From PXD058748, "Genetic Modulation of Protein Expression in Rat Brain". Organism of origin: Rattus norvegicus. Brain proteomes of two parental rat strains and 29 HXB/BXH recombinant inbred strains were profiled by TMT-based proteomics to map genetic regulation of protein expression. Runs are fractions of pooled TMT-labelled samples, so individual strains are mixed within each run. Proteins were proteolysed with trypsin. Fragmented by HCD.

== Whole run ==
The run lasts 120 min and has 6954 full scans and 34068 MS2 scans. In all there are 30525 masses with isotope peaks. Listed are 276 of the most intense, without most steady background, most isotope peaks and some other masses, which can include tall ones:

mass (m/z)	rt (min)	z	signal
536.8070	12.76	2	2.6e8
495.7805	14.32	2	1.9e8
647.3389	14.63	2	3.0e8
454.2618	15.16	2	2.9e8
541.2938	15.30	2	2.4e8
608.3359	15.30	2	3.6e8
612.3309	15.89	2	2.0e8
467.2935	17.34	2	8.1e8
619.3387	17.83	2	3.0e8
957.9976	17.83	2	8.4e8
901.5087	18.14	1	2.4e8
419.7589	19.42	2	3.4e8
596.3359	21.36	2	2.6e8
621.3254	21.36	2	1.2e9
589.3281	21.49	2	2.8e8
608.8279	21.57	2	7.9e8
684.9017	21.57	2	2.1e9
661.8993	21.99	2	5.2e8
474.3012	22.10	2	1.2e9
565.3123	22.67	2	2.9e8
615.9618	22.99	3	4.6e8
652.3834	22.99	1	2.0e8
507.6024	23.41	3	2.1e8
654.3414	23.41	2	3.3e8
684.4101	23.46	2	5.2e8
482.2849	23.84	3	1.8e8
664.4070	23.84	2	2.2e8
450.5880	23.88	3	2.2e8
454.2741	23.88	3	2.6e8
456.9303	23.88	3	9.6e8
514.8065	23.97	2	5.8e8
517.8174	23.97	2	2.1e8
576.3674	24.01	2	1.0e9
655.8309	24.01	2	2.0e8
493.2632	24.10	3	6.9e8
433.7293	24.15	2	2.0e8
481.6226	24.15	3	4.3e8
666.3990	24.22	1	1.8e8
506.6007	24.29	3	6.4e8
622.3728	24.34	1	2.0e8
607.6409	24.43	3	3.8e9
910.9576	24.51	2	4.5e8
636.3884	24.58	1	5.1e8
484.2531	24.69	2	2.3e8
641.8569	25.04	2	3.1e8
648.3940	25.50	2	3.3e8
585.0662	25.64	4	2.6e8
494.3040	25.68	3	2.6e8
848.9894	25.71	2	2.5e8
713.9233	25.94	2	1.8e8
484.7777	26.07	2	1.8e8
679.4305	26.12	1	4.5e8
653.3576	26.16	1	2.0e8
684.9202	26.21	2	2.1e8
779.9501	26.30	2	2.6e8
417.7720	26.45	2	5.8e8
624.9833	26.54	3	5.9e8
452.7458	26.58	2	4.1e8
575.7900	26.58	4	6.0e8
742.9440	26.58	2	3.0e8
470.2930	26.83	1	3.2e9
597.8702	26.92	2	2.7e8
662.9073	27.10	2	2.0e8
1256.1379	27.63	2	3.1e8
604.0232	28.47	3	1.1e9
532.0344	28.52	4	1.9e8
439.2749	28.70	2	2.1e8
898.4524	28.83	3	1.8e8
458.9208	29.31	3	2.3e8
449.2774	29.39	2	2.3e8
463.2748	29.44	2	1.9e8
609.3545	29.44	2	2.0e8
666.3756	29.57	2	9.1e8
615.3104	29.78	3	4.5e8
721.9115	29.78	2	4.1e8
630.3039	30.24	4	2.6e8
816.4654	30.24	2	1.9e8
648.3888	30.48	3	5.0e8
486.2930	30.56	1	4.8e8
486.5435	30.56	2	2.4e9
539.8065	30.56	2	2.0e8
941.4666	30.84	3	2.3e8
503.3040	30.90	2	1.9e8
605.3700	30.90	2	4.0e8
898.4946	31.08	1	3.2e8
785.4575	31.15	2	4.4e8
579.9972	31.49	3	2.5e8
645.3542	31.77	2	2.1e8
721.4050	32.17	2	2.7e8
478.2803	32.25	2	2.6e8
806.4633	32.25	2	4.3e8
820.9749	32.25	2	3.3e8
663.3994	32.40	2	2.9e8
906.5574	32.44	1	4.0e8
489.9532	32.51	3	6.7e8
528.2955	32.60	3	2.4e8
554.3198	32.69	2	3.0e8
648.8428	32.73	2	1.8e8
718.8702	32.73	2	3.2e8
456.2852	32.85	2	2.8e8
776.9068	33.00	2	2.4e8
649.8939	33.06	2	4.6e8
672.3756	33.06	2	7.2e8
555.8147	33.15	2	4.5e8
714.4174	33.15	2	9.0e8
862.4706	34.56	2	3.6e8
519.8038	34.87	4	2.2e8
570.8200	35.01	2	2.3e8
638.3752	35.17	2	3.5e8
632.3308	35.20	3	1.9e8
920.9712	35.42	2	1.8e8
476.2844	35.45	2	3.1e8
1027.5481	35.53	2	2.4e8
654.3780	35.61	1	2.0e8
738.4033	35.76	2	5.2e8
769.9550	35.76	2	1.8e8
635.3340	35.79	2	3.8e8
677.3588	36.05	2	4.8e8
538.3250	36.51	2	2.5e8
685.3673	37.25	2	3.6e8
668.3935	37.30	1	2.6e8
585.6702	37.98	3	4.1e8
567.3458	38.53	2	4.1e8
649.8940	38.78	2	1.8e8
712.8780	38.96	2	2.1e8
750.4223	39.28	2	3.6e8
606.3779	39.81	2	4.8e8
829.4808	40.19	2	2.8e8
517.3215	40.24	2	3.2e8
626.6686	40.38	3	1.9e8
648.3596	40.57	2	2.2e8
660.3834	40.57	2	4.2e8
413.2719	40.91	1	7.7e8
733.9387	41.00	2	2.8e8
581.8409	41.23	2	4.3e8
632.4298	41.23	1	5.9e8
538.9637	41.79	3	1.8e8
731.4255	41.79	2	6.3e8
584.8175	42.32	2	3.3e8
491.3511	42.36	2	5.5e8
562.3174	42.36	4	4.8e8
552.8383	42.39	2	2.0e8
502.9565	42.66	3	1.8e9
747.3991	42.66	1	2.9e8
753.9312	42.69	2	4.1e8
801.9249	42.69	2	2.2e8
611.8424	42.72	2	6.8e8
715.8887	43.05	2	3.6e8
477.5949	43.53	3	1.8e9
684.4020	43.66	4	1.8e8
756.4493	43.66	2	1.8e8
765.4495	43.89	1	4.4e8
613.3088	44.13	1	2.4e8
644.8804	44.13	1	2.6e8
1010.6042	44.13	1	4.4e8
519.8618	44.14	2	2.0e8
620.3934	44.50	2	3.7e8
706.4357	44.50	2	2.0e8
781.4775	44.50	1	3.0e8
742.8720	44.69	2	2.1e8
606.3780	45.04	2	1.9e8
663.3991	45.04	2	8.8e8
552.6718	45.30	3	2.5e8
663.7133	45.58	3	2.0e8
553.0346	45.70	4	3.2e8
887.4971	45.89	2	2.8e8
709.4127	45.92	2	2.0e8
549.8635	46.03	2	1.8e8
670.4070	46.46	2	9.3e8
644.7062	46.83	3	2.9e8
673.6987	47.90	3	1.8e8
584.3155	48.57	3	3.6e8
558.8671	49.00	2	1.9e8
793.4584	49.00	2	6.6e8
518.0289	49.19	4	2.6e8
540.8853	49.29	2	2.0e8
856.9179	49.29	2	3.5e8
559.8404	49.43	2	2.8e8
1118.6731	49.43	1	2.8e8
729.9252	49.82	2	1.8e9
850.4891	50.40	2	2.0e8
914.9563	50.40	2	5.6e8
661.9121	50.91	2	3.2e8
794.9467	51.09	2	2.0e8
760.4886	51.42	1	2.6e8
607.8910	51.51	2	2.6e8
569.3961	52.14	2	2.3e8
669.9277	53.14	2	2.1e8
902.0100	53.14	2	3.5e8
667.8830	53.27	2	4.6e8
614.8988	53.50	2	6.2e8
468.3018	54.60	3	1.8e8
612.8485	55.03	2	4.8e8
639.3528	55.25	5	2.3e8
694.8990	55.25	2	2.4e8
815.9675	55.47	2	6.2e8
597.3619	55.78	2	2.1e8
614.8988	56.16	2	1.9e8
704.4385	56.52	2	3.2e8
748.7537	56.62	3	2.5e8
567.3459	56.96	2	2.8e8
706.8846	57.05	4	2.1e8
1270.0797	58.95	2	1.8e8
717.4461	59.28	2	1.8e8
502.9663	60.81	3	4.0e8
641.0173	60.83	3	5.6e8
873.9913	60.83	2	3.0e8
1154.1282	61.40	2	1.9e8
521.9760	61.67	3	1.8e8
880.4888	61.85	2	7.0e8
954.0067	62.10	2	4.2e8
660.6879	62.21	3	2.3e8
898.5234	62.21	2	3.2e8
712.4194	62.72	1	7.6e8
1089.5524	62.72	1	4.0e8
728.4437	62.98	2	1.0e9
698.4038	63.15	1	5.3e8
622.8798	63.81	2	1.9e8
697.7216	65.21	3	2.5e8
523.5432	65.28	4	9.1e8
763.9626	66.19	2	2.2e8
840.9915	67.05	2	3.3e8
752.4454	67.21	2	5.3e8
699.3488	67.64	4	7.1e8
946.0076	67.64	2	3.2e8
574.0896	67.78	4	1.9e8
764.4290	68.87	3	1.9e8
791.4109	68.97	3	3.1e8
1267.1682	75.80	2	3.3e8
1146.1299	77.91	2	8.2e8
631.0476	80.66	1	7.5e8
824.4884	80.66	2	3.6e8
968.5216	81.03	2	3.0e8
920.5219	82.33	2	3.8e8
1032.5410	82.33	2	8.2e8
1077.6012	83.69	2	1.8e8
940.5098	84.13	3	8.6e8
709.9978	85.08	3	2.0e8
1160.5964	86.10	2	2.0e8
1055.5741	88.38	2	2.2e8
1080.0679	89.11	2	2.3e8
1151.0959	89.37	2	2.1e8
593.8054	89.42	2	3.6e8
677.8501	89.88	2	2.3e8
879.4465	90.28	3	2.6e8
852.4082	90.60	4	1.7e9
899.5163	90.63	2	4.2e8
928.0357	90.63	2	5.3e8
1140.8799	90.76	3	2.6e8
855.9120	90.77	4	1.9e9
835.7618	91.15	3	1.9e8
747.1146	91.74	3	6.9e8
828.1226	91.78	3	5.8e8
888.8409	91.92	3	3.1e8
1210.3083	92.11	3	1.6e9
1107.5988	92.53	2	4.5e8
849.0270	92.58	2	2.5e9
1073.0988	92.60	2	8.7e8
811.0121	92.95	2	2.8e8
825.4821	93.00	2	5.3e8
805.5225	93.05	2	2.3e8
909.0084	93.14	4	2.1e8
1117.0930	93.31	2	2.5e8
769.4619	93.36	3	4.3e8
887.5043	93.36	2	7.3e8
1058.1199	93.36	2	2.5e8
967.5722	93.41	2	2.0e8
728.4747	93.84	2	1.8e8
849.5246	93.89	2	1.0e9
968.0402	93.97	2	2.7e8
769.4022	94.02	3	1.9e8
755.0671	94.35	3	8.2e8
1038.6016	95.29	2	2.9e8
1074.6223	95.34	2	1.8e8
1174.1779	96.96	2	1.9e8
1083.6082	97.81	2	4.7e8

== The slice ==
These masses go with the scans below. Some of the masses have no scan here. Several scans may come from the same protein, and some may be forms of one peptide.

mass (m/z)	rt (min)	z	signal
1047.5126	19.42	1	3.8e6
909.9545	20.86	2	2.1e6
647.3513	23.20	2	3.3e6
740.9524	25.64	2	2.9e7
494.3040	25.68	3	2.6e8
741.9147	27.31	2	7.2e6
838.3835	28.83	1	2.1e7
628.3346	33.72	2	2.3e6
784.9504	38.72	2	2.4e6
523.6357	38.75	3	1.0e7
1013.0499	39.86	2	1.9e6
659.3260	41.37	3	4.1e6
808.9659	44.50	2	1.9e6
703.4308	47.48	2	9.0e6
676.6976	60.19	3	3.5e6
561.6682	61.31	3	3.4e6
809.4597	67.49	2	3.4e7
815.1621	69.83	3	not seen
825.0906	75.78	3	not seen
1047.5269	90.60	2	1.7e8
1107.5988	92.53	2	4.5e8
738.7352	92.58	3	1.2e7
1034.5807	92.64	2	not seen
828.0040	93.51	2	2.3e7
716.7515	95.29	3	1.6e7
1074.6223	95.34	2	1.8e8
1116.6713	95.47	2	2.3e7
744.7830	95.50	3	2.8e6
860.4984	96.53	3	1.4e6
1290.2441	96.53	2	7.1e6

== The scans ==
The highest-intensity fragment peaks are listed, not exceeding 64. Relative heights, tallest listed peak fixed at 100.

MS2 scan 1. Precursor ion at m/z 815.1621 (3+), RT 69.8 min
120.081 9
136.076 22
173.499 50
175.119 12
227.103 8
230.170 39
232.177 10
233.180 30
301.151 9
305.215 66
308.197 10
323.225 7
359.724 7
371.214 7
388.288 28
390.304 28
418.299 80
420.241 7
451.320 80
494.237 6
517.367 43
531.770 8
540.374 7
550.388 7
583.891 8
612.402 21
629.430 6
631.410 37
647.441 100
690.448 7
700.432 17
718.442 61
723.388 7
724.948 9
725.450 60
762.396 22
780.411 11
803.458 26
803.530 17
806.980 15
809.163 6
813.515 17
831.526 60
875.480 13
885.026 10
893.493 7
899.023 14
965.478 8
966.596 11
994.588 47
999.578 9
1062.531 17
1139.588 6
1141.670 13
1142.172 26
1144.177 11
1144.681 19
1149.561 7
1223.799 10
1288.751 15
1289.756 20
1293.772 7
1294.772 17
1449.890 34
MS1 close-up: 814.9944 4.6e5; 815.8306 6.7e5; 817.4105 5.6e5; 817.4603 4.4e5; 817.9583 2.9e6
Peak annotations: 451.320 [y1 +K(tmtpro)], 550.388 [y2 +V], 647.441 [y3 +P], 540.374 [y4 2+ +K(tmtpro)], 583.891 [y5 2+ +S], 1223.799 [y6 +G], 612.402 [y6 2+], 1449.890 [y8 +PE], 725.450 [y8 2+], 806.980 [y9 2+ +Y], 418.299 [b1 +(tmtpro)-L], 517.367 [b2 +V], 631.410 [b3 +N], 718.442 [b4 +S], 831.526 [b5 +L], 994.588 [b6 +Y], 899.023 [b11 2+], 629.430 [y3-H2O], 700.432 [b4-H2O], 813.515 [b5-H2O], 390.304 [a1], 690.448 [a4], 803.530 [a5], 966.596 [a6], 809.163 [prec-H2O 3+], 227.103 [int PE], 301.151 [int VNS], 803.458 [int PEGSK(tmtpro)], 136.076 [imm. Y], 305.215 [cleaved tag]
Candidates, best first: {"(tmtpro)-LVNSLYPEGSK(tmtpro)PVK(tmtpro)": 0.99}

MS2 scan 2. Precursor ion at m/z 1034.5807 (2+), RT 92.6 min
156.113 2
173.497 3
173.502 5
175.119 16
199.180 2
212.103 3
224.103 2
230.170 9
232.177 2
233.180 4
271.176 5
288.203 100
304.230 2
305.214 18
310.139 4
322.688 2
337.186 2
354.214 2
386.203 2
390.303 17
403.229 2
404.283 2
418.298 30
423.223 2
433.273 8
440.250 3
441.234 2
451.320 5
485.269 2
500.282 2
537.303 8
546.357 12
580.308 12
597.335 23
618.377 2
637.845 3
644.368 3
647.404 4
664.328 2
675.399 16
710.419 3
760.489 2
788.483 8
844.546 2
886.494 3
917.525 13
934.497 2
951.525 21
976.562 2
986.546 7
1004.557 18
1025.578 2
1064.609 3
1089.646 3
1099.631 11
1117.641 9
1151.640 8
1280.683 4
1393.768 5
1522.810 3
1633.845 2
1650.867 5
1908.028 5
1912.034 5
Peak annotations: 175.119 [y1 +R], 288.203 [y2 +L], 403.229 [y3 +D], 500.282 [y4 +P], 597.335 [y5 +P], 710.419 [y6 +L], 951.525 [y9 +PGS], 1064.609 [y10 +L], 1151.640 [y11 +S], 1280.683 [y12 +E], 1393.768 [y13 +L], 1522.810 [y14 +E], 1650.867 [y15 +Q], 418.298 [b1 +(tmtpro)-I], 546.357 [b2 +Q], 675.399 [b3 +E], 788.483 [b4 +L], 917.525 [b5 +E], 1004.557 [b6 +S], 1117.641 [b7 +L], 271.176 [y2-NH3], 386.203 [y3-NH3], 580.308 [y5-NH3], 934.497 [y9-NH3], 1633.845 [y15-NH3], 986.546 [b6-H2O], 1099.631 [b7-H2O], 390.303 [a1], 647.404 [a3], 760.489 [a4], 976.562 [a6], 1089.646 [a7], 1025.578 [prec-H2O 2+], 310.139 [int PPD], 423.223 [int LPPD], 305.214 [cleaved tag]
Candidates, best first: {"(tmtpro)-IQELESLPGSLPPDLR": 0.99}

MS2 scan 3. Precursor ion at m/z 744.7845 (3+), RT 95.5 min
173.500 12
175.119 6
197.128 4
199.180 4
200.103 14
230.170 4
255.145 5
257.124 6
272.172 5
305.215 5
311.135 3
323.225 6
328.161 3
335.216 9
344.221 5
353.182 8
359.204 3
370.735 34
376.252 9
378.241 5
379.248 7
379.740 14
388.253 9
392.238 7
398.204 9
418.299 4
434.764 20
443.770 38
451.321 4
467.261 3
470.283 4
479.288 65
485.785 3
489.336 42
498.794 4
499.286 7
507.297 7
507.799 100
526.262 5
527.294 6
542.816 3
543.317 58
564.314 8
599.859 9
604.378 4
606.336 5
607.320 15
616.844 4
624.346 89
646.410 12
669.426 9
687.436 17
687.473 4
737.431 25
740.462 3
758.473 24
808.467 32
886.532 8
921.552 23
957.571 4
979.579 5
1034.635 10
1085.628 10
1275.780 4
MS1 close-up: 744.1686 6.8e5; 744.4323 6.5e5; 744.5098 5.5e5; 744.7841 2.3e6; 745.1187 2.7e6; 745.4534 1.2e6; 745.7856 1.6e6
Peak annotations: 175.119 [y1 +R], 272.172 [y2 +P], 359.204 [y3 +S], 527.294 [y5 +PA], 624.346 [y6 +P], 737.431 [y7 +L], 808.467 [y8 +A], 921.552 [y9 +L], 1034.635 [y10 +L], 1275.780 [y13 +GAL], 376.252 [b1 +(tmtpro)-A], 489.336 [b2 +L], 687.436 [b4 +PT], 758.473 [b5 +A], 886.532 [b6 +Q], 957.571 [b7 +A], 1085.628 [b9 +GA], 255.145 [y2-NH3], 606.336 [y6-H2O], 607.320 [y6-NH3], 669.426 [b4-H2O], 740.462 [b5-H2O], 200.103 [int AGA], 257.124 [int QAG], 328.161 [int AQAG], 353.182 [int PPAS], 398.204 [int PTAQ], 526.262 [int PTAQAG], 305.215 [cleaved tag]
Candidates, best first: {"(tmtpro)-ALPTAQAGALLLALPPASPR": 0.99}

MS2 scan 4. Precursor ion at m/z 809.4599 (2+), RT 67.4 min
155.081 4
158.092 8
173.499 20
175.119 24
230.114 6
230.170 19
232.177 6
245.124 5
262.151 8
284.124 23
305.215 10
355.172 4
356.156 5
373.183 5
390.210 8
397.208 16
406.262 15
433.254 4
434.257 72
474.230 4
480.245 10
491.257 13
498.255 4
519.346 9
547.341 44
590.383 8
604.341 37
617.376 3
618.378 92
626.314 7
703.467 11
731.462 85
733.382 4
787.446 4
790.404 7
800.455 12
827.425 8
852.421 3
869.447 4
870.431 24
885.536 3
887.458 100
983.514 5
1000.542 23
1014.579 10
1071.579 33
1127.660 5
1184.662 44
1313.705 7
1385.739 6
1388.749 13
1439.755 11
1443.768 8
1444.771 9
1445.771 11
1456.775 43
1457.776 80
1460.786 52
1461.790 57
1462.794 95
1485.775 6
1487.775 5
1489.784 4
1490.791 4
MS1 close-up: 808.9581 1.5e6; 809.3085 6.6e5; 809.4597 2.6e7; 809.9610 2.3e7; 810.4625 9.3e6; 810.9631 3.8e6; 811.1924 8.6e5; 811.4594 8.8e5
Peak annotations: 175.119 [y1 +R], 262.151 [y2 +S], 390.210 [y3 +Q], 491.257 [y4 +T], 604.341 [y5 +L], 733.382 [y6 +E], 790.404 [y7 +G], 887.458 [y8 +P], 1000.542 [y9 +L], 1071.579 [y10 +A], 1184.662 [y11 +L], 434.257 [b1 +(tmtpro)-E], 547.341 [b2 +L], 618.378 [b3 +A], 731.462 [b4 +L], 885.536 [b6 +PG], 1014.579 [b7 +E], 1127.660 [b8 +L], 158.092 [y1-NH3], 245.124 [y2-NH3], 373.183 [y3-NH3], 474.230 [y4-NH3], 869.447 [y8-H2O], 870.431 [y8-NH3], 983.514 [y9-NH3], 406.262 [a1], 519.346 [a2], 590.383 [a3], 703.467 [a4], 800.455 [prec-H2O 2+], 155.081 [int PG], 230.114 [int TQ], 284.124 [int PGE], 397.208 [int LPGE], 498.255 [int PGELT], 626.314 [int PGELTQ], 305.215 [cleaved tag]
Candidates, best first: {"(tmtpro)-ELALPGELTQSR": 0.99}

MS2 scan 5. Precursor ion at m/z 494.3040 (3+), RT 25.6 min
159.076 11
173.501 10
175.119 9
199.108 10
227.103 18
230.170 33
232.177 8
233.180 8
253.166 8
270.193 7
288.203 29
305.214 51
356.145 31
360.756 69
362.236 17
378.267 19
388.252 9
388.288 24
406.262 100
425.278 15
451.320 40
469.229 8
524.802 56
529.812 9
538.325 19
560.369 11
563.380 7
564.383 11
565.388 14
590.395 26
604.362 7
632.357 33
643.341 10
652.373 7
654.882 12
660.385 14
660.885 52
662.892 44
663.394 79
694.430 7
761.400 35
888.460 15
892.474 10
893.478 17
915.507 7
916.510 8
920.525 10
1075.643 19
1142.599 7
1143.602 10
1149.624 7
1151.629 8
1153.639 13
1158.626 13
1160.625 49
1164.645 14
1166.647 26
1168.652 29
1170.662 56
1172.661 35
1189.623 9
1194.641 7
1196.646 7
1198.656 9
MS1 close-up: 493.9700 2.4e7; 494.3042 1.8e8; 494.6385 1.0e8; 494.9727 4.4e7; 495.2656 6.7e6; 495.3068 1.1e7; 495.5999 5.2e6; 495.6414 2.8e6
Peak annotations: 451.320 [y1 +K(tmtpro)], 360.756 [y3 2+ +IR], 425.278 [y4 2+ +E], 1075.643 [y6 +PE], 538.325 [y6 2+], 406.262 [b1 +(tmtpro)-T], 632.357 [b3 +PE], 761.400 [b4 +E], 590.395 [y2-NH3], 529.812 [y6-NH3 2+], 378.267 [a1], 604.362 [a3], 356.145 [int PEE], 469.229 [int PEEI], 305.214 [cleaved tag]
Candidates, best first: {"(tmtpro)-TPEEIRK(tmtpro)": 0.75, "(tmtpro)-TPEELRK(tmtpro)": 0.10, "something else": 0.15}
Leucine and isoleucine cannot be told apart here.

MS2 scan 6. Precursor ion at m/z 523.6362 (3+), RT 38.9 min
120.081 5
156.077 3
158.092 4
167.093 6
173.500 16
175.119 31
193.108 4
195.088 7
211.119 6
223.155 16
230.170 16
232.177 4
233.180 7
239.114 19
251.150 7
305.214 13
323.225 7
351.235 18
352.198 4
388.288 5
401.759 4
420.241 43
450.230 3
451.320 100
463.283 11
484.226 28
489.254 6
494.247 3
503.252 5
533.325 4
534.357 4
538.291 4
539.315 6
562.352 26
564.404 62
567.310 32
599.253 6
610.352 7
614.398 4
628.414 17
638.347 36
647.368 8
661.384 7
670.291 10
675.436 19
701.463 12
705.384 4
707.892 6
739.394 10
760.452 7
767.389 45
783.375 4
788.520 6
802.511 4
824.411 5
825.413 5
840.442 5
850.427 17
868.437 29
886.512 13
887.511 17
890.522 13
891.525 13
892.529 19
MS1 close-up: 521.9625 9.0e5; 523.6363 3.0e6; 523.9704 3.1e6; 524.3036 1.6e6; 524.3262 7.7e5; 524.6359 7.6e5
Peak annotations: 451.320 [y1 +K(tmtpro)], 564.404 [y2 +I], 701.463 [y3 +H], 351.235 [y3 2+], 802.511 [y4 +T], 401.759 [y4 2+], 420.241 [b1 +(tmtpro)-D], 567.310 [b2 +F], 638.347 [b3 +A], 767.389 [b4 +E], 868.437 [b5 +T], 503.252 [b6 2+ +H], 850.427 [b5-H2O], 494.247 [b6-H2O 2+], 539.315 [a2], 610.352 [a3], 739.394 [a4], 840.442 [a5], 211.119 [int TH-CO], 223.155 [int HI-CO], 239.114 [int TH], 251.150 [int HI], 352.198 [int THI], 120.081 [imm. F], 305.214 [cleaved tag]
Candidates, best first: {"(tmtpro)-DFAETHIK(tmtpro)": 0.99}

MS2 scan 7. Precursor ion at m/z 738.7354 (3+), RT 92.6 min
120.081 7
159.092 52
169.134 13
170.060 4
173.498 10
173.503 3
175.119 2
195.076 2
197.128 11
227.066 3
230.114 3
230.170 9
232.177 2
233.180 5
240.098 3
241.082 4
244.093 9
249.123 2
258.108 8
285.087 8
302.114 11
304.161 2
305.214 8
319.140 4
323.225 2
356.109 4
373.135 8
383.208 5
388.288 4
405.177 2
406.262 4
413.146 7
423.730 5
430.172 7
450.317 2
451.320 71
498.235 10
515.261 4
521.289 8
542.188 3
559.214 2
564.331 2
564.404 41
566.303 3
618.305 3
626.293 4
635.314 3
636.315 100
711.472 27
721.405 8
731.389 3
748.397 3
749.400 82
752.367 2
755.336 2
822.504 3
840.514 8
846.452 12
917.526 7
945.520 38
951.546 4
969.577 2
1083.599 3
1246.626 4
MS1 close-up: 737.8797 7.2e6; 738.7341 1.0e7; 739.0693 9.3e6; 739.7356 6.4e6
Peak annotations: 451.320 [y1 +K(tmtpro)], 564.404 [y2 +L], 711.472 [y3 +F], 840.514 [y4 +E], 1083.599 [y6 +DQ], 406.262 [b1 +(tmtpro)-T], 521.289 [b2 +D], 636.315 [b3 +D], 749.400 [b4 +I], 846.452 [b5 +P], 945.520 [b6 +V], 1246.626 [b8 +WD], 822.504 [y4-H2O], 951.546 [y5-NH3], 618.305 [b3-H2O], 731.389 [b4-H2O], 721.405 [a4], 917.526 [a6], 169.134 [int PV-CO], 197.128 [int PV], 230.114 [int QE-CO], 240.098 [int QE-H2O], 244.093 [int DQ], 258.108 [int QE], 302.114 [int WD], 373.135 [int DQE], 383.208 [int PVW], 405.177 [int QEF], 430.172 [int WDQ], 498.235 [int PVWD], 559.214 [int WDQE], 626.293 [int PVWDQ], 755.336 [int PVWDQE], 120.081 [imm. F], 159.092 [imm. W], 305.214 [cleaved tag]
Candidates, best first: {"(tmtpro)-TDDIPVWDQEFLK(tmtpro)": 0.99}

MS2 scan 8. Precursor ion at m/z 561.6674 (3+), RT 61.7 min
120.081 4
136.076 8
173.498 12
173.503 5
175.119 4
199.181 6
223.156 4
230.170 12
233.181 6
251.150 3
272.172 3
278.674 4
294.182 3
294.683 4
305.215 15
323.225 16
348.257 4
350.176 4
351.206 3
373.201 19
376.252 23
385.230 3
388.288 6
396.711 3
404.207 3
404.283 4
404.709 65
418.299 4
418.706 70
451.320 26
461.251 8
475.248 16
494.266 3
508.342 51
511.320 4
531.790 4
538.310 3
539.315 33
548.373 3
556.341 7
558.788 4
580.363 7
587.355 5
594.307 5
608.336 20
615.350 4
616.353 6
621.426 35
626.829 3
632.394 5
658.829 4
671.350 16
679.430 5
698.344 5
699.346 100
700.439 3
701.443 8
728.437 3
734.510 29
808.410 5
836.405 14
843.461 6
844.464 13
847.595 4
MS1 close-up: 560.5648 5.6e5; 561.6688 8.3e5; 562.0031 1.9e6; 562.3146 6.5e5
Peak annotations: 451.320 [y1 +K(tmtpro)], 508.342 [y2 +G], 621.426 [y3 +L], 734.510 [y4 +L], 847.595 [y5 +I], 376.252 [b1 +(tmtpro)-A], 539.315 [b2 +Y], 699.346 [b3 +C(cam)], 836.405 [b4 +H], 418.706 [b4 2+], 475.248 [b5 2+ +I], 531.790 [b6 2+ +L], 348.257 [a1], 511.320 [a2], 671.350 [a3], 808.410 [a4], 223.156 [int HI-CO], 251.150 [int HI], 136.076 [imm. Y], 305.215 [cleaved tag]
Candidates, best first: {"(tmtpro)-AYC(cam)HILLGK(tmtpro)": 0.99}

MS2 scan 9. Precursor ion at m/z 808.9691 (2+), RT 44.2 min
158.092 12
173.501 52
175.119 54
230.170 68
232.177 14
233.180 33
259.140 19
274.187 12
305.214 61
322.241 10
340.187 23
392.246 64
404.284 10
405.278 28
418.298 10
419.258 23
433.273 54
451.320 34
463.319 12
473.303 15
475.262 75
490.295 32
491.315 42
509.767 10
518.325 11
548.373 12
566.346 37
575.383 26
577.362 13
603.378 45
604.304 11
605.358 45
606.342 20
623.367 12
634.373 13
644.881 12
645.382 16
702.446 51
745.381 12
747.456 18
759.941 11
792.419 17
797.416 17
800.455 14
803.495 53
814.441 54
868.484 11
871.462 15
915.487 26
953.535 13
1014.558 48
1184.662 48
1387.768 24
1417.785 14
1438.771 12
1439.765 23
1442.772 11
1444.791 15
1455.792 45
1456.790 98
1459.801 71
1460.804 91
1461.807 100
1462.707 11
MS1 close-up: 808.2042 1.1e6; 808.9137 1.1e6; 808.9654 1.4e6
Peak annotations: 175.119 [y1 +R], 475.262 [y4 +AQT], 604.304 [y5 +E], 814.441 [y7 +PI], 915.487 [y8 +T], 1014.558 [y9 +V], 1184.662 [y11 +GI], 433.273 [b1 +(tmtpro)-Q], 490.295 [b2 +G], 603.378 [b3 +I], 702.446 [b4 +V], 803.495 [b5 +T], 158.092 [y1-NH3], 259.140 [y2-NH3], 797.416 [y7-NH3], 405.278 [a1], 575.383 [a3], 800.455 [prec-NH3 2+], 340.187 [int PIE], 305.214 [cleaved tag]
Candidates, best first: {"(tmtpro)-QGIVTPIEAQTR": 0.99}

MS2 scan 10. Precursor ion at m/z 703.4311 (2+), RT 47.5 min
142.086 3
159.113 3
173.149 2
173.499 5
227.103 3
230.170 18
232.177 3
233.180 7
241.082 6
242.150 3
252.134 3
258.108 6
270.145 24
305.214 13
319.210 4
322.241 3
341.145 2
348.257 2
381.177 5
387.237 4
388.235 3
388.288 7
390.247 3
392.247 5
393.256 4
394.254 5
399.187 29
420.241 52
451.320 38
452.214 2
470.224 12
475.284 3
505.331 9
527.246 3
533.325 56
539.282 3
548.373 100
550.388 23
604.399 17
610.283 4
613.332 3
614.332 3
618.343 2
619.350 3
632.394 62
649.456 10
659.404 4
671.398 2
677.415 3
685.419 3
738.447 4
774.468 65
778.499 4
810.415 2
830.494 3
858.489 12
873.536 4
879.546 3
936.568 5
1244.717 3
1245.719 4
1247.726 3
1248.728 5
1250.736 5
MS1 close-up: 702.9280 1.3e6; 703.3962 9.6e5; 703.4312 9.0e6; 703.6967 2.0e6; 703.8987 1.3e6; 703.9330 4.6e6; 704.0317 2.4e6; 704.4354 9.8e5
Peak annotations: 451.320 [y1 +K(tmtpro)], 548.373 [y2 +P], 677.415 [y3 +E], 774.468 [y4 +P], 873.536 [y5 +V], 533.325 [b2 +(tmtpro)-LD], 632.394 [b3 +V], 858.489 [b5 +PE], 659.404 [y3-H2O], 505.331 [a2], 604.399 [a3], 830.494 [a5], 227.103 [int PE], 305.214 [cleaved tag]
Candidates, best first: {"(tmtpro)-LDVPEPK(tmtpro)": 0.65, "(tmtpro)-DLVPEPK(tmtpro)": 0.05, "something else": 0.30}
The peaks leave doubt about the order of one residue pair.

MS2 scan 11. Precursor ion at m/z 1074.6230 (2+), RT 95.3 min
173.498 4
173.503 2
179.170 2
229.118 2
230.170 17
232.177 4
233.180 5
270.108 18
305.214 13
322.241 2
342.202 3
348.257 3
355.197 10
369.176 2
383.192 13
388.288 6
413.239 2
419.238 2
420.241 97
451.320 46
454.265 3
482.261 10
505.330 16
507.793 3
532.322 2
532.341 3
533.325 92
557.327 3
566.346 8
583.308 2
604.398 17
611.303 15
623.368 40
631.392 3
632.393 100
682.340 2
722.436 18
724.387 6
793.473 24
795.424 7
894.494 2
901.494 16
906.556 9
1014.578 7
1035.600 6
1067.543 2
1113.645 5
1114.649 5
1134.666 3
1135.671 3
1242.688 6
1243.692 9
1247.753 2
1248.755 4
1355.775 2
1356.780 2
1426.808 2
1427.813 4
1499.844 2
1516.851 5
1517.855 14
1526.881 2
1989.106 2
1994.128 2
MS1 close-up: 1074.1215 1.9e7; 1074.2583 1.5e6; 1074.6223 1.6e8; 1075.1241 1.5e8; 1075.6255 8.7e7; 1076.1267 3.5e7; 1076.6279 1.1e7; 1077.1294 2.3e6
Peak annotations: 451.320 [y1 +K(tmtpro)], 566.346 [y2 +D], 623.368 [y3 +G], 722.436 [y4 +V], 793.473 [y5 +A], 906.556 [y6 +I], 1035.600 [y7 +E], 1134.666 [y8 +V], 1247.753 [y9 +I], 1516.851 [y12 +PGD], 420.241 [b1 +(tmtpro)-D], 533.325 [b2 +I], 632.393 [b3 +V], 901.494 [b6 +PGD], 1014.578 [b7 +I], 1113.645 [b8 +V], 1242.688 [b9 +E], 1355.775 [b10 +I], 1426.808 [b11 +A], 505.330 [a2], 604.398 [a3], 229.118 [int DI], 270.108 [int PGD], 342.202 [int IVE], 369.176 [int VPGD], 383.192 [int PGDI], 413.239 [int VEIA], 482.261 [int PGDIV], 611.303 [int PGDIVE], 305.214 [cleaved tag], 1114.649 [b8 13C], 1135.671 [y8 13C], 1243.692 [b9 13C], 1356.780 [b10 13C]
Candidates, best first: {"(tmtpro)-DIVPGDIVEIAVGDK(tmtpro)": 0.99}

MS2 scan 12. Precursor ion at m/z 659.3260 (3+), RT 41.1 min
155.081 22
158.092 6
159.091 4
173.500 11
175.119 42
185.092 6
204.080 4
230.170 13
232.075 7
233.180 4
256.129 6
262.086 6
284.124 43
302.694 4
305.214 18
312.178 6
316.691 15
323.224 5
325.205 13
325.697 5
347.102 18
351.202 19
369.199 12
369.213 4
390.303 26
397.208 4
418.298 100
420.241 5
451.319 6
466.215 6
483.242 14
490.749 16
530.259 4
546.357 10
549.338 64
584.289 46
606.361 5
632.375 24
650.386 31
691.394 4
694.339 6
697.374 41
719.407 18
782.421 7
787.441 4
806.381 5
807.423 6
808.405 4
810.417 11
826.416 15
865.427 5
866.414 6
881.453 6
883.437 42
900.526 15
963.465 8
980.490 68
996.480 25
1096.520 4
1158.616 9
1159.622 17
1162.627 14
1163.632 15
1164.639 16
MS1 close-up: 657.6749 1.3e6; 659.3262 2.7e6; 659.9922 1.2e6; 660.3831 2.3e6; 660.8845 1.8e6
Peak annotations: 175.119 [y1 +R], 312.178 [y2 +H], 369.199 [y3 +G], 483.242 [y4 +N], 584.289 [y5 +T], 697.374 [y6 +I], 826.416 [y7 +E], 883.437 [y8 +G], 980.490 [y9 +P], 490.749 [y9 2+], 418.298 [b1 +(tmtpro)-I], 549.338 [b2 +M], 650.386 [b3 +T], 810.417 [b4 +C(cam)], 881.453 [b5 +A], 996.480 [b6 +D], 158.092 [y1-NH3], 466.215 [y4-NH3], 808.405 [y7-H2O], 865.427 [y8-H2O], 866.414 [y8-NH3], 963.465 [y9-NH3], 632.375 [b3-H2O], 390.303 [a1], 782.421 [a4], 155.081 [int PG], 204.080 [int C(cam)A-CO], 232.075 [int C(cam)A], 262.086 [int TC(cam)], 284.124 [int ADP], 347.102 [int C(cam)AD], 397.208 [int PGEI], 305.214 [cleaved tag]
Candidates, best first: {"(tmtpro)-IMTC(cam)ADPGEITNGHR": 0.99}

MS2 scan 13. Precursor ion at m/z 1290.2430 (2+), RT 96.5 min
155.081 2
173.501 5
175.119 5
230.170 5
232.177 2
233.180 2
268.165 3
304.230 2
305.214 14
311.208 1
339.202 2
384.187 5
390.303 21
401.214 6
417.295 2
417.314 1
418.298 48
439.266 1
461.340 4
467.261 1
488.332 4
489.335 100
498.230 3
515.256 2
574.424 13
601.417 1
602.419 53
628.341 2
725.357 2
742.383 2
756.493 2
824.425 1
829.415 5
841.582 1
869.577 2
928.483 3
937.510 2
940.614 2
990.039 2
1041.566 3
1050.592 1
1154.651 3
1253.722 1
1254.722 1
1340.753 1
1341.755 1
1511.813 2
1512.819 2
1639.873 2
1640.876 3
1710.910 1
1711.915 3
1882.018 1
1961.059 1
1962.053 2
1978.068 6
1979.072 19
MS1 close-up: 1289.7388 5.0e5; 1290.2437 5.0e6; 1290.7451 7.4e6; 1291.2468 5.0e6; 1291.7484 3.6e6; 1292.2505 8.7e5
Peak annotations: 175.119 [y1 +R], 401.214 [y3 +PE], 515.256 [y4 +N], 628.341 [y5 +L], 742.383 [y6 +N], 829.415 [y7 +S], 928.483 [y8 +V], 1041.566 [y9 +L], 1154.651 [y10 +L], 1253.722 [y11 +V], 1340.753 [y12 +S], 1511.813 [y14 +GN], 1639.873 [y16 +GA], 1710.910 [y17 +A], 1978.068 [y20 +PGL], 418.298 [b1 +(tmtpro)-I], 489.335 [b2 +A], 602.419 [b3 +I], 756.493 [b5 +PG], 869.577 [b6 +L], 940.614 [b7 +A], 384.187 [y3-NH3], 498.230 [y4-NH3], 725.357 [y6-NH3], 1961.059 [y20-NH3], 390.303 [a1], 461.340 [a2], 574.424 [a3], 841.582 [a6], 155.081 [int PG], 268.165 [int IPG], 339.202 [int AIPG], 467.261 [int PGLAGA], 305.214 [cleaved tag], 1254.722 [y11 13C], 1341.755 [y12 13C], 1512.819 [y14 13C], 1962.053 [y20-NH3 13C]
Candidates, best first: {"(tmtpro)-IAIPGLAGAGNSVLLVSNLNPER": 0.99}

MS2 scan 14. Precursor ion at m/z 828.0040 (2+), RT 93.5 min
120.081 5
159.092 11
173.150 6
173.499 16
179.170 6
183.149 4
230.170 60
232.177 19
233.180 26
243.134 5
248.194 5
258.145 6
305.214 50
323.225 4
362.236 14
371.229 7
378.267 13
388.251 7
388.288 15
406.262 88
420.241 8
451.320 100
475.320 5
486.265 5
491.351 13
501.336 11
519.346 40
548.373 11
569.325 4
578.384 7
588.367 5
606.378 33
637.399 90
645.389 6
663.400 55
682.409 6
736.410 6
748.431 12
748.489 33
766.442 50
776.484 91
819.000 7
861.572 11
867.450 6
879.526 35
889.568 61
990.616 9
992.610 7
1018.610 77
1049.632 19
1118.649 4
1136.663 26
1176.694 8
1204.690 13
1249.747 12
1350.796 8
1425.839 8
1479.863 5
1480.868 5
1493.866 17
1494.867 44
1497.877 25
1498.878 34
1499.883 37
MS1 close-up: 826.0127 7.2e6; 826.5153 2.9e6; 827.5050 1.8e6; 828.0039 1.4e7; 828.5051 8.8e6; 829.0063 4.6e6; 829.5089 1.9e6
Peak annotations: 451.320 [y1 +K(tmtpro)], 637.399 [y2 +W], 766.442 [y3 +E], 879.526 [y4 +L], 992.610 [y5 +L], 1049.632 [y6 +G], 1136.663 [y7 +S], 1249.747 [y8 +L], 406.262 [b1 +(tmtpro)-T], 519.346 [b2 +L], 606.378 [b3 +S], 663.400 [b4 +G], 776.484 [b5 +L], 889.568 [b6 +L], 1018.610 [b7 +E], 1204.690 [b8 +W], 748.431 [y3-H2O], 1118.649 [y7-H2O], 501.336 [b2-H2O], 588.367 [b3-H2O], 645.389 [b4-H2O], 378.267 [a1], 491.351 [a2], 578.384 [a3], 748.489 [a5], 861.572 [a6], 990.616 [a7], 1176.694 [a8], 819.000 [prec-H2O 2+], 243.134 [int LE], 258.145 [int LSG], 371.229 [int LSGL], 159.092 [imm. W], 305.214 [cleaved tag]
Candidates, best first: {"(tmtpro)-TLSGLLEWK(tmtpro)": 0.99}

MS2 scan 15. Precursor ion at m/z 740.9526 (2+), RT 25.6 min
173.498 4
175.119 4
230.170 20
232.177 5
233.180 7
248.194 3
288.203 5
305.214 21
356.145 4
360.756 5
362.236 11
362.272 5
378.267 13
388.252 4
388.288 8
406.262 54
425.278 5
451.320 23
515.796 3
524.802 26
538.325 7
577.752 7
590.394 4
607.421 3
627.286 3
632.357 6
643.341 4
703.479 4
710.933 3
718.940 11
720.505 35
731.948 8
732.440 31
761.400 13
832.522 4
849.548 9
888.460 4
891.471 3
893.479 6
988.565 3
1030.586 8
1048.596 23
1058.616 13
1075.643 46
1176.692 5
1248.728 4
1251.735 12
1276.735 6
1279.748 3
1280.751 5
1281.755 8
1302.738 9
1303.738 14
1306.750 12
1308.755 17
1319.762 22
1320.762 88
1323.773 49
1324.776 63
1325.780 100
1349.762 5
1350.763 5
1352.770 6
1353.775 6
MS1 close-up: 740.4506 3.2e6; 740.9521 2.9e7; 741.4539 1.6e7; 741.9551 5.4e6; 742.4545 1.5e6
Peak annotations: 451.320 [y1 +K(tmtpro)], 607.421 [y2 +R], 720.505 [y3 +I], 849.548 [y4 +E], 425.278 [y4 2+], 1075.643 [y6 +PE], 538.325 [y6 2+], 406.262 [b1 +(tmtpro)-T], 632.357 [b3 +PE], 761.400 [b4 +E], 1030.586 [b6 +IR], 515.796 [b6 2+], 590.394 [y2-NH3], 703.479 [y3-NH3], 832.522 [y4-NH3], 1058.616 [y6-NH3], 378.267 [a1], 731.948 [prec-H2O 2+], 732.440 [prec-NH3 2+], 356.145 [int PEE], 305.214 [cleaved tag]
Candidates, best first: {"(tmtpro)-TPEEIRK(tmtpro)": 0.85, "(tmtpro)-TPEELRK(tmtpro)": 0.10}
Leucine and isoleucine cannot be told apart here.

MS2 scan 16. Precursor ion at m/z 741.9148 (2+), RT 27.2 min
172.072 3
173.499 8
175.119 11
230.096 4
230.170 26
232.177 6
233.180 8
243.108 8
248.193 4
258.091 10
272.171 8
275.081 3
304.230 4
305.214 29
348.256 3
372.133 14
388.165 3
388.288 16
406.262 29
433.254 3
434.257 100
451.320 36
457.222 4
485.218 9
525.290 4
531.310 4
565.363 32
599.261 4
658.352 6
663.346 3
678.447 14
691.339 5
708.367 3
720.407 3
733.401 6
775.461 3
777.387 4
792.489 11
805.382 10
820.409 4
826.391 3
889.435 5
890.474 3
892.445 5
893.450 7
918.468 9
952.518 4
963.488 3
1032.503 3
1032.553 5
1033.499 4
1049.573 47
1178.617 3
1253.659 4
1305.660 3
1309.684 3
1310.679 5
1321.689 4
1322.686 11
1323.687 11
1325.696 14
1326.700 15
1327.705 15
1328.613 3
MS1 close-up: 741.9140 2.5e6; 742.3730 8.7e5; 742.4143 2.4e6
Peak annotations: 451.320 [y1 +K(tmtpro)], 565.363 [y2 +N], 678.447 [y3 +L], 792.489 [y4 +N], 952.518 [y5 +C(cam)], 1049.573 [y6 +P], 525.290 [y6 2+], 434.257 [b1 +(tmtpro)-E], 531.310 [b2 +P], 691.339 [b3 +C(cam)], 805.382 [b4 +N], 918.468 [b5 +L], 1032.503 [b6 +N], 775.461 [y4-NH3], 1032.553 [y6-NH3], 406.262 [a1], 663.346 [a3], 777.387 [a4], 890.474 [a5], 733.401 [prec-NH3 2+], 230.096 [int PC(cam)-CO], 258.091 [int PC(cam)], 275.081 [int C(cam)N], 372.133 [int PC(cam)N], 388.165 [int C(cam)NL], 485.218 [int PC(cam)NL], 599.261 [int PC(cam)NLN], 305.214 [cleaved tag], 1033.499 [b6 13C]
Candidates, best first: {"(tmtpro)-EPC(cam)NLNK(tmtpro)": 0.99}

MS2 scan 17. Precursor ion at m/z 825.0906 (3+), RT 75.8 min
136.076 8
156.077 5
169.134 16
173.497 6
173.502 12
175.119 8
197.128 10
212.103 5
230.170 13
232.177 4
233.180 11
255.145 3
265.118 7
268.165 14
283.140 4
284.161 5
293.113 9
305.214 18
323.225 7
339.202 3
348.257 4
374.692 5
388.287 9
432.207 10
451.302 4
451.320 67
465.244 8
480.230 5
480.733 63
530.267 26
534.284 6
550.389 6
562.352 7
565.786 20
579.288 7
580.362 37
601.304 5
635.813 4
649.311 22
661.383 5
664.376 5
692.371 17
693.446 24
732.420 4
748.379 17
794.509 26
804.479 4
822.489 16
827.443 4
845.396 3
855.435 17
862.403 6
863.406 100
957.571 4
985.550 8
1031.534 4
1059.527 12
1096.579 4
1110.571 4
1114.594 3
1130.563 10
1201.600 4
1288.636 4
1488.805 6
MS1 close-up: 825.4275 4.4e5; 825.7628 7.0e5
Peak annotations: 451.320 [y1 +K(tmtpro)], 580.362 [y2 +E], 693.446 [y3 +L], 822.489 [y4 +E], 985.550 [y5 +Y], 1114.594 [y6 +E], 534.284 [b2 +(tmtpro)-ND], 649.311 [b3 +D], 748.379 [b4 +V], 863.406 [b5 +D], 1059.527 [b7 +PV], 1130.563 [b8 +A], 1201.600 [b9 +A], 1288.636 [b10 +S], 562.352 [y2-H2O], 804.479 [y4-H2O], 1096.579 [y6-H2O], 845.396 [b5-H2O], 1031.534 [a7], 169.134 [int PV-CO], 197.128 [int PV], 265.118 [int EY-CO], 268.165 [int PVA], 293.113 [int EY], 339.202 [int PVAA], 136.076 [imm. Y], 305.214 [cleaved tag]
Candidates, best first: {"(tmtpro)-NDDVDPVAASAEYELEK(tmtpro)": 0.99}

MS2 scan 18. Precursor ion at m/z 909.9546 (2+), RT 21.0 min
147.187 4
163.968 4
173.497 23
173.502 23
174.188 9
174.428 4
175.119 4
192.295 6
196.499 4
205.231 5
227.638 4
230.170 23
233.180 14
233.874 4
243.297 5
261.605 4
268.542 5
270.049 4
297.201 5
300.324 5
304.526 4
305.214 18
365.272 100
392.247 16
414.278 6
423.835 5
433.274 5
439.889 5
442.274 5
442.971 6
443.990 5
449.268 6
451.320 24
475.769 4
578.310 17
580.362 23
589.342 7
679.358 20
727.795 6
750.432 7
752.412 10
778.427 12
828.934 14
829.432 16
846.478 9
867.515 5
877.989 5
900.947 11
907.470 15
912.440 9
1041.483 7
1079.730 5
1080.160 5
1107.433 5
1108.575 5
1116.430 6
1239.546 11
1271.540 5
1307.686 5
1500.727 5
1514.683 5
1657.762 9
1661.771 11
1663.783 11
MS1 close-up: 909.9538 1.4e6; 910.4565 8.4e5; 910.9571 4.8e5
Peak annotations: 451.320 [y1 +K(tmtpro)], 580.362 [y2 +E], 752.412 [y4 +GD], 912.440 [y5 +C(cam)], 1041.483 [y6 +E], 392.247 [b1 +(tmtpro)-S], 449.268 [b2 +G], 578.310 [b3 +E], 679.358 [b4 +T], 778.427 [b5 +V], 907.470 [b6 +E], 1239.546 [b9 +C(cam)GD], 750.432 [a5], 900.947 [prec-H2O 2+], 305.214 [cleaved tag]
Candidates, best first: {"(tmtpro)-SGETVEC(cam)GDEK(tmtpro)": 0.99}

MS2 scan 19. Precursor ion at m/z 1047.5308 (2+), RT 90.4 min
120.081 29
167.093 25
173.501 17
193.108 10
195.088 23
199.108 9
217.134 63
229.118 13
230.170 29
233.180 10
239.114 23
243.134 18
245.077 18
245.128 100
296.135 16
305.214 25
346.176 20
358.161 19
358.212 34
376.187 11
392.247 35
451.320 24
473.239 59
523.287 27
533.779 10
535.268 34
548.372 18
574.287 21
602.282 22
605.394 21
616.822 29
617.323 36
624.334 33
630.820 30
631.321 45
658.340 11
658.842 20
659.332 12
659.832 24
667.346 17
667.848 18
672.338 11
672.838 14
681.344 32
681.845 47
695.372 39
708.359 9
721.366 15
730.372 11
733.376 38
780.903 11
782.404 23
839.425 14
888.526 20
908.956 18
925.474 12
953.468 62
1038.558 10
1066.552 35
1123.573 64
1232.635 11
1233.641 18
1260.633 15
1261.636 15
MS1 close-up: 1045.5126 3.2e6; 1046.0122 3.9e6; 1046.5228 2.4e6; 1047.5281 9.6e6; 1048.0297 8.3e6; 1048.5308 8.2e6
Peak annotations: 733.376 [y6], 392.247 [b1 +(tmtpro)-S], 523.287 [b2 +M], 624.334 [b3 +T], 695.372 [b4 +A], 782.404 [b5 +S], 839.425 [b6 +G], 953.468 [b7 +N], 1066.552 [b8 +L], 1123.573 [b9 +G], 1260.633 [b10 +H], 630.820 [b10 2+], 681.344 [b11 2+ +T], 243.134 [y2-H2O], 358.161 [y3-H2O], 672.338 [b11-H2O 2+], 925.474 [a7], 1038.558 [a8], 1232.635 [a10], 296.135 [int GHT], 346.176 [int TPF], 358.212 [int PFL], 376.187 [int FLD], 473.239 [int PFLD], 602.282 [int PFLDE], 120.081 [imm. F], 305.214 [cleaved tag], 631.321 [b10 2+ 13C], 672.838 [b11-H2O 2+ 13C], 681.845 [b11 2+ 13C], 1261.636 [b10 13C]
Candidates, best first: {"(tmtpro)-SMTASGNLGHTPFLDEL": 0.99}

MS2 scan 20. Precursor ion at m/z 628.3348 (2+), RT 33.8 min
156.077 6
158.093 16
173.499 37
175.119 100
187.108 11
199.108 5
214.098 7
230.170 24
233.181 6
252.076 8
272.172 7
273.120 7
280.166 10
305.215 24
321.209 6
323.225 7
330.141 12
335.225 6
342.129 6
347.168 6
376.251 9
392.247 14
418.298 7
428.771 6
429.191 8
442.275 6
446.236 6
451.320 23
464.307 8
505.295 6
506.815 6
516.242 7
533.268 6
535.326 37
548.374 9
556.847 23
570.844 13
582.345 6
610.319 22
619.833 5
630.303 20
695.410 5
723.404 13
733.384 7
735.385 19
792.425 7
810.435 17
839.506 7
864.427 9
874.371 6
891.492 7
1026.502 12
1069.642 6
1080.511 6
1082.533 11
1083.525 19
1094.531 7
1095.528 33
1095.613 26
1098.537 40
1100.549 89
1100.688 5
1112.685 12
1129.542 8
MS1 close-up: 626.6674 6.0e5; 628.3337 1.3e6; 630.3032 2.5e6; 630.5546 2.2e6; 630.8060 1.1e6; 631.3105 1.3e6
Peak annotations: 175.119 [y1 +R], 347.168 [y3 +GD], 446.236 [y4 +V], 533.268 [y5 +S], 733.384 [y7 +SI], 864.427 [y8 +M], 392.247 [b1 +(tmtpro)-S], 610.319 [b3 +MS], 723.404 [b4 +I], 810.435 [b5 +S], 158.093 [y1-NH3], 273.120 [y2-NH3], 330.141 [y3-NH3], 516.242 [y5-NH3], 792.425 [b5-H2O], 891.492 [b6-H2O], 695.410 [a4], 305.215 [cleaved tag]
Candidates, best first: {"(tmtpro)-SMSISVGDR": 0.99}

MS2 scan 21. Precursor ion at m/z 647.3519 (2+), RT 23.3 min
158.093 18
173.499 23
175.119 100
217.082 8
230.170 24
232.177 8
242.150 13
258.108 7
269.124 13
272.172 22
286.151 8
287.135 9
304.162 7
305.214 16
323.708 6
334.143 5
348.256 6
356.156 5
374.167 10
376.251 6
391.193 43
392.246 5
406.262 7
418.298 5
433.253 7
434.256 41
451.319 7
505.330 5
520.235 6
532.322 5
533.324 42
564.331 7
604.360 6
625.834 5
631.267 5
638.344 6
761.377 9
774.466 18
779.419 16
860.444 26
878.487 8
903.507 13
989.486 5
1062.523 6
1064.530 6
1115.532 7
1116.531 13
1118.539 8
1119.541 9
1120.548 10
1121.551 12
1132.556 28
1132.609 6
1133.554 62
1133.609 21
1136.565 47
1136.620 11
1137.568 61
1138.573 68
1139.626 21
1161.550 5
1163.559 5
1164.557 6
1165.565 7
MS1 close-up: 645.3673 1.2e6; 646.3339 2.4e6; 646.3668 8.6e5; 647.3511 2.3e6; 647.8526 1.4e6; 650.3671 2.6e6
Peak annotations: 175.119 [y1 +R], 304.162 [y2 +E], 391.193 [y3 +S], 520.235 [y4 +E], 761.377 [y6 +LQ], 860.444 [y7 +V], 434.256 [b1 +(tmtpro)-E], 533.324 [b2 +V], 774.466 [b4 +LQ], 903.507 [b5 +E], 158.093 [y1-NH3], 286.151 [y2-H2O], 287.135 [y2-NH3], 374.167 [y3-NH3], 631.267 [y5-NH3], 406.262 [a1], 505.330 [a2], 638.344 [prec-H2O 2+], 305.214 [cleaved tag]
Candidates, best first: {"(tmtpro)-EVLQESER": 0.99}

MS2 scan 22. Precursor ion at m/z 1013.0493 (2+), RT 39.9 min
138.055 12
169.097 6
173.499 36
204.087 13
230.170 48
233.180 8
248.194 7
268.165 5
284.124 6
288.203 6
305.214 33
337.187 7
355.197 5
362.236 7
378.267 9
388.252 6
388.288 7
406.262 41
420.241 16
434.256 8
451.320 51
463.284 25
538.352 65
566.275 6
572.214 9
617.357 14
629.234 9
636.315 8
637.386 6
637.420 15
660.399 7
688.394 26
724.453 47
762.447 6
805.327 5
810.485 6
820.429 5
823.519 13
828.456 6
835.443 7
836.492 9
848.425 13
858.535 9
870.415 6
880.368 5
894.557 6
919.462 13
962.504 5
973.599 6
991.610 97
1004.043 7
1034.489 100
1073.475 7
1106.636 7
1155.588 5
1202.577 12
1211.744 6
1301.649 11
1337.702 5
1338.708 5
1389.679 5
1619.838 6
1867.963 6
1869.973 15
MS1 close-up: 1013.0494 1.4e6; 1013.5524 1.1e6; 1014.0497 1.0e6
Peak annotations: 451.320 [y1 +K(tmtpro)], 538.352 [y2 +S], 637.420 [y3 +V], 724.453 [y4 +S], 823.519 [y5 +V], 894.557 [y6 +A], 991.610 [y7 +P], 1106.636 [y8 +D], 1337.702 [y10 +C(cam)A], 1619.838 [y14], 406.262 [b1 +(tmtpro)-T], 463.284 [b2 +G], 617.357 [b4 +PG], 688.394 [b5 +A], 848.425 [b6 +C(cam)], 919.462 [b7 +A], 1034.489 [b8 +D], 1202.577 [b10 +PA], 1301.649 [b11 +V], 973.599 [y7-H2O], 378.267 [a1], 660.399 [a5], 820.429 [a6], 1004.043 [prec-H2O 2+], 169.097 [int PA], 268.165 [int PAV], 284.124 [int ADP], 355.197 [int PAVS], 572.214 [int PGAC(cam)AD], 305.214 [cleaved tag], 1338.708 [y10 13C]
Candidates, best first: {"(tmtpro)-TGPGAC(cam)ADPAVSVSK(tmtpro)": 0.99}

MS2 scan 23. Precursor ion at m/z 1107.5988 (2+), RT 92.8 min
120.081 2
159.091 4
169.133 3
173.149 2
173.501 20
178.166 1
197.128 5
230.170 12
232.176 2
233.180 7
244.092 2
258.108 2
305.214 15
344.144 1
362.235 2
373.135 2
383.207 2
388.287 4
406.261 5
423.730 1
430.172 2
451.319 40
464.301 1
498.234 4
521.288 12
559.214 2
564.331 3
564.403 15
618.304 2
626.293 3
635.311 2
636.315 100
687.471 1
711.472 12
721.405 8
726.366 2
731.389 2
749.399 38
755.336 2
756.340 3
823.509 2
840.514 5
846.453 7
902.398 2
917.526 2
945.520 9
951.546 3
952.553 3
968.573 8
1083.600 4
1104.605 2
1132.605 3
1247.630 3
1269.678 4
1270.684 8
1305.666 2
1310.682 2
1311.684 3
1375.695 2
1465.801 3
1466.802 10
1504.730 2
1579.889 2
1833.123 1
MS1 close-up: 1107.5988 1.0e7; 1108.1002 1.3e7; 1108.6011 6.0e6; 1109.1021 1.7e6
The same neutral mass as scan 7, at another charge and at about the same time. Recurring here: scan 7's b4, b5, b6, y1, y2, y3, y4 and y6.
Peak annotations: 451.319 [y1 +K(tmtpro)], 564.403 [y2 +L], 711.472 [y3 +F], 840.514 [y4 +E], 968.573 [y5 +Q], 1083.600 [y6 +D], 1269.678 [y7 +W], 1465.801 [y9 +PV], 406.261 [b1 +(tmtpro)-T], 521.288 [b2 +D], 636.315 [b3 +D], 749.399 [b4 +I], 846.453 [b5 +P], 945.520 [b6 +V], 951.546 [y5-NH3], 618.304 [b3-H2O], 731.389 [b4-H2O], 721.405 [a4], 917.526 [a6], 169.133 [int PV-CO], 197.128 [int PV], 244.092 [int DQ], 258.108 [int QE], 344.144 [int DDI], 373.135 [int DQE], 383.207 [int PVW], 430.172 [int WDQ], 498.234 [int PVWD], 559.214 [int WDQE], 626.293 [int PVWDQ], 755.336 [int PVWDQE], 120.081 [imm. F], 159.091 [imm. W], 305.214 [cleaved tag], 952.553 [y5-NH3 13C]
Candidates, best first: {"(tmtpro)-TDDIPVWDQEFLK(tmtpro)": 0.99}

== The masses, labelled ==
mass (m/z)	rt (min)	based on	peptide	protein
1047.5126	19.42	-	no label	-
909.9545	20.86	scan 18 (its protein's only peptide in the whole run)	(tmtpro)-SGETVEC(cam)GDEK(tmtpro)	Dbr1 (rests on one peptide)
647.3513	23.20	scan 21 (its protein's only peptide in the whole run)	(tmtpro)-EVLQESER	Tmpo (rests on one peptide)
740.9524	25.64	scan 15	(tmtpro)-TPEEIRK(tmtpro)	Skp1
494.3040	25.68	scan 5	(tmtpro)-TPEEIRK(tmtpro) (uncertain)	Skp1, if the peptide is right
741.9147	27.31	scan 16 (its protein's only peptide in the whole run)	(tmtpro)-EPC(cam)NLNK(tmtpro)	Thsd7a (rests on one peptide)
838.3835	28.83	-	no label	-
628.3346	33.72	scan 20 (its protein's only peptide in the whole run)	(tmtpro)-SMSISVGDR	RCG56561 (A6IA53) (rests on one peptide)
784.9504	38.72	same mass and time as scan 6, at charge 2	(tmtpro)-DFAETHIK(tmtpro)	Lrpprc
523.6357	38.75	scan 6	(tmtpro)-DFAETHIK(tmtpro)	Lrpprc
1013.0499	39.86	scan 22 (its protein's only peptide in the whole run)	(tmtpro)-TGPGAC(cam)ADPAVSVSK(tmtpro)	Dut (rests on one peptide)
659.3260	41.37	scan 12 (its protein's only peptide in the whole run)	(tmtpro)-IMTC(cam)ADPGEITNGHR	Sez6l2 (rests on one peptide)
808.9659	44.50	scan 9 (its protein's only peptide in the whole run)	(tmtpro)-QGIVTPIEAQTR	Rbm10 (rests on one peptide)
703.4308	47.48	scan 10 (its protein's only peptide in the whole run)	(tmtpro)-LDVPEPK(tmtpro) (uncertain)	Obscn, if the peptide is right (rests on one peptide)
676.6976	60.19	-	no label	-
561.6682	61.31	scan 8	(tmtpro)-AYC(cam)HILLGK(tmtpro)	Sugt1
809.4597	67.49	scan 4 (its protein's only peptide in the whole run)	(tmtpro)-ELALPGELTQSR	Vps26a (rests on one peptide)
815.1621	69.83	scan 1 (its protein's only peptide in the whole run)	(tmtpro)-LVNSLYPEGSK(tmtpro)PVK(tmtpro)	Tagln (rests on one peptide)
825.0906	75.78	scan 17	(tmtpro)-NDDVDPVAASAEYELEK(tmtpro)	Ppp1r9a
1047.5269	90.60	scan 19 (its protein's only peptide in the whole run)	(tmtpro)-SMTASGNLGHTPFLDEL	Uqcrc2 (rests on one peptide)
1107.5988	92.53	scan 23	(tmtpro)-TDDIPVWDQEFLK(tmtpro)	Skp1
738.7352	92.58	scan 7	(tmtpro)-TDDIPVWDQEFLK(tmtpro)	Skp1
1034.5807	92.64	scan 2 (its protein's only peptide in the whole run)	(tmtpro)-IQELESLPGSLPPDLR	RCG47910, isoform CRA_a (A6I0S5) (rests on one peptide)
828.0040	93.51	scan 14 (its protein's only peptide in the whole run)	(tmtpro)-TLSGLLEWK(tmtpro)	Hnrnpll (rests on one peptide)
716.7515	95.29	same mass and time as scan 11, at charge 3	(tmtpro)-DIVPGDIVEIAVGDK(tmtpro)	Atp2a2
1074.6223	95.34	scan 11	(tmtpro)-DIVPGDIVEIAVGDK(tmtpro)	Atp2a2
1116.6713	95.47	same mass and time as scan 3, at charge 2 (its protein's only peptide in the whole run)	(tmtpro)-ALPTAQAGALLLALPPASPR	Irgq (rests on one peptide)
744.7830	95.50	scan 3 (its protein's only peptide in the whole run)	(tmtpro)-ALPTAQAGALLLALPPASPR	Irgq (rests on one peptide)
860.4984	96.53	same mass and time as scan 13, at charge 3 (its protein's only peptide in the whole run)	(tmtpro)-IAIPGLAGAGNSVLLVSNLNPER	Ptbp1 (rests on one peptide)
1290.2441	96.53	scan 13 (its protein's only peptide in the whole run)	(tmtpro)-IAIPGLAGAGNSVLLVSNLNPER	Ptbp1 (rests on one peptide)

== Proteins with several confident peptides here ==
- Scans 7, 15 and 23: 2 peptides of S-phase kinase-associated protein 1 (Skp1, Q6PEC4). These scans cover residues 82-94 and 131-137 of its 163 residues. Scan 5 may belong here too.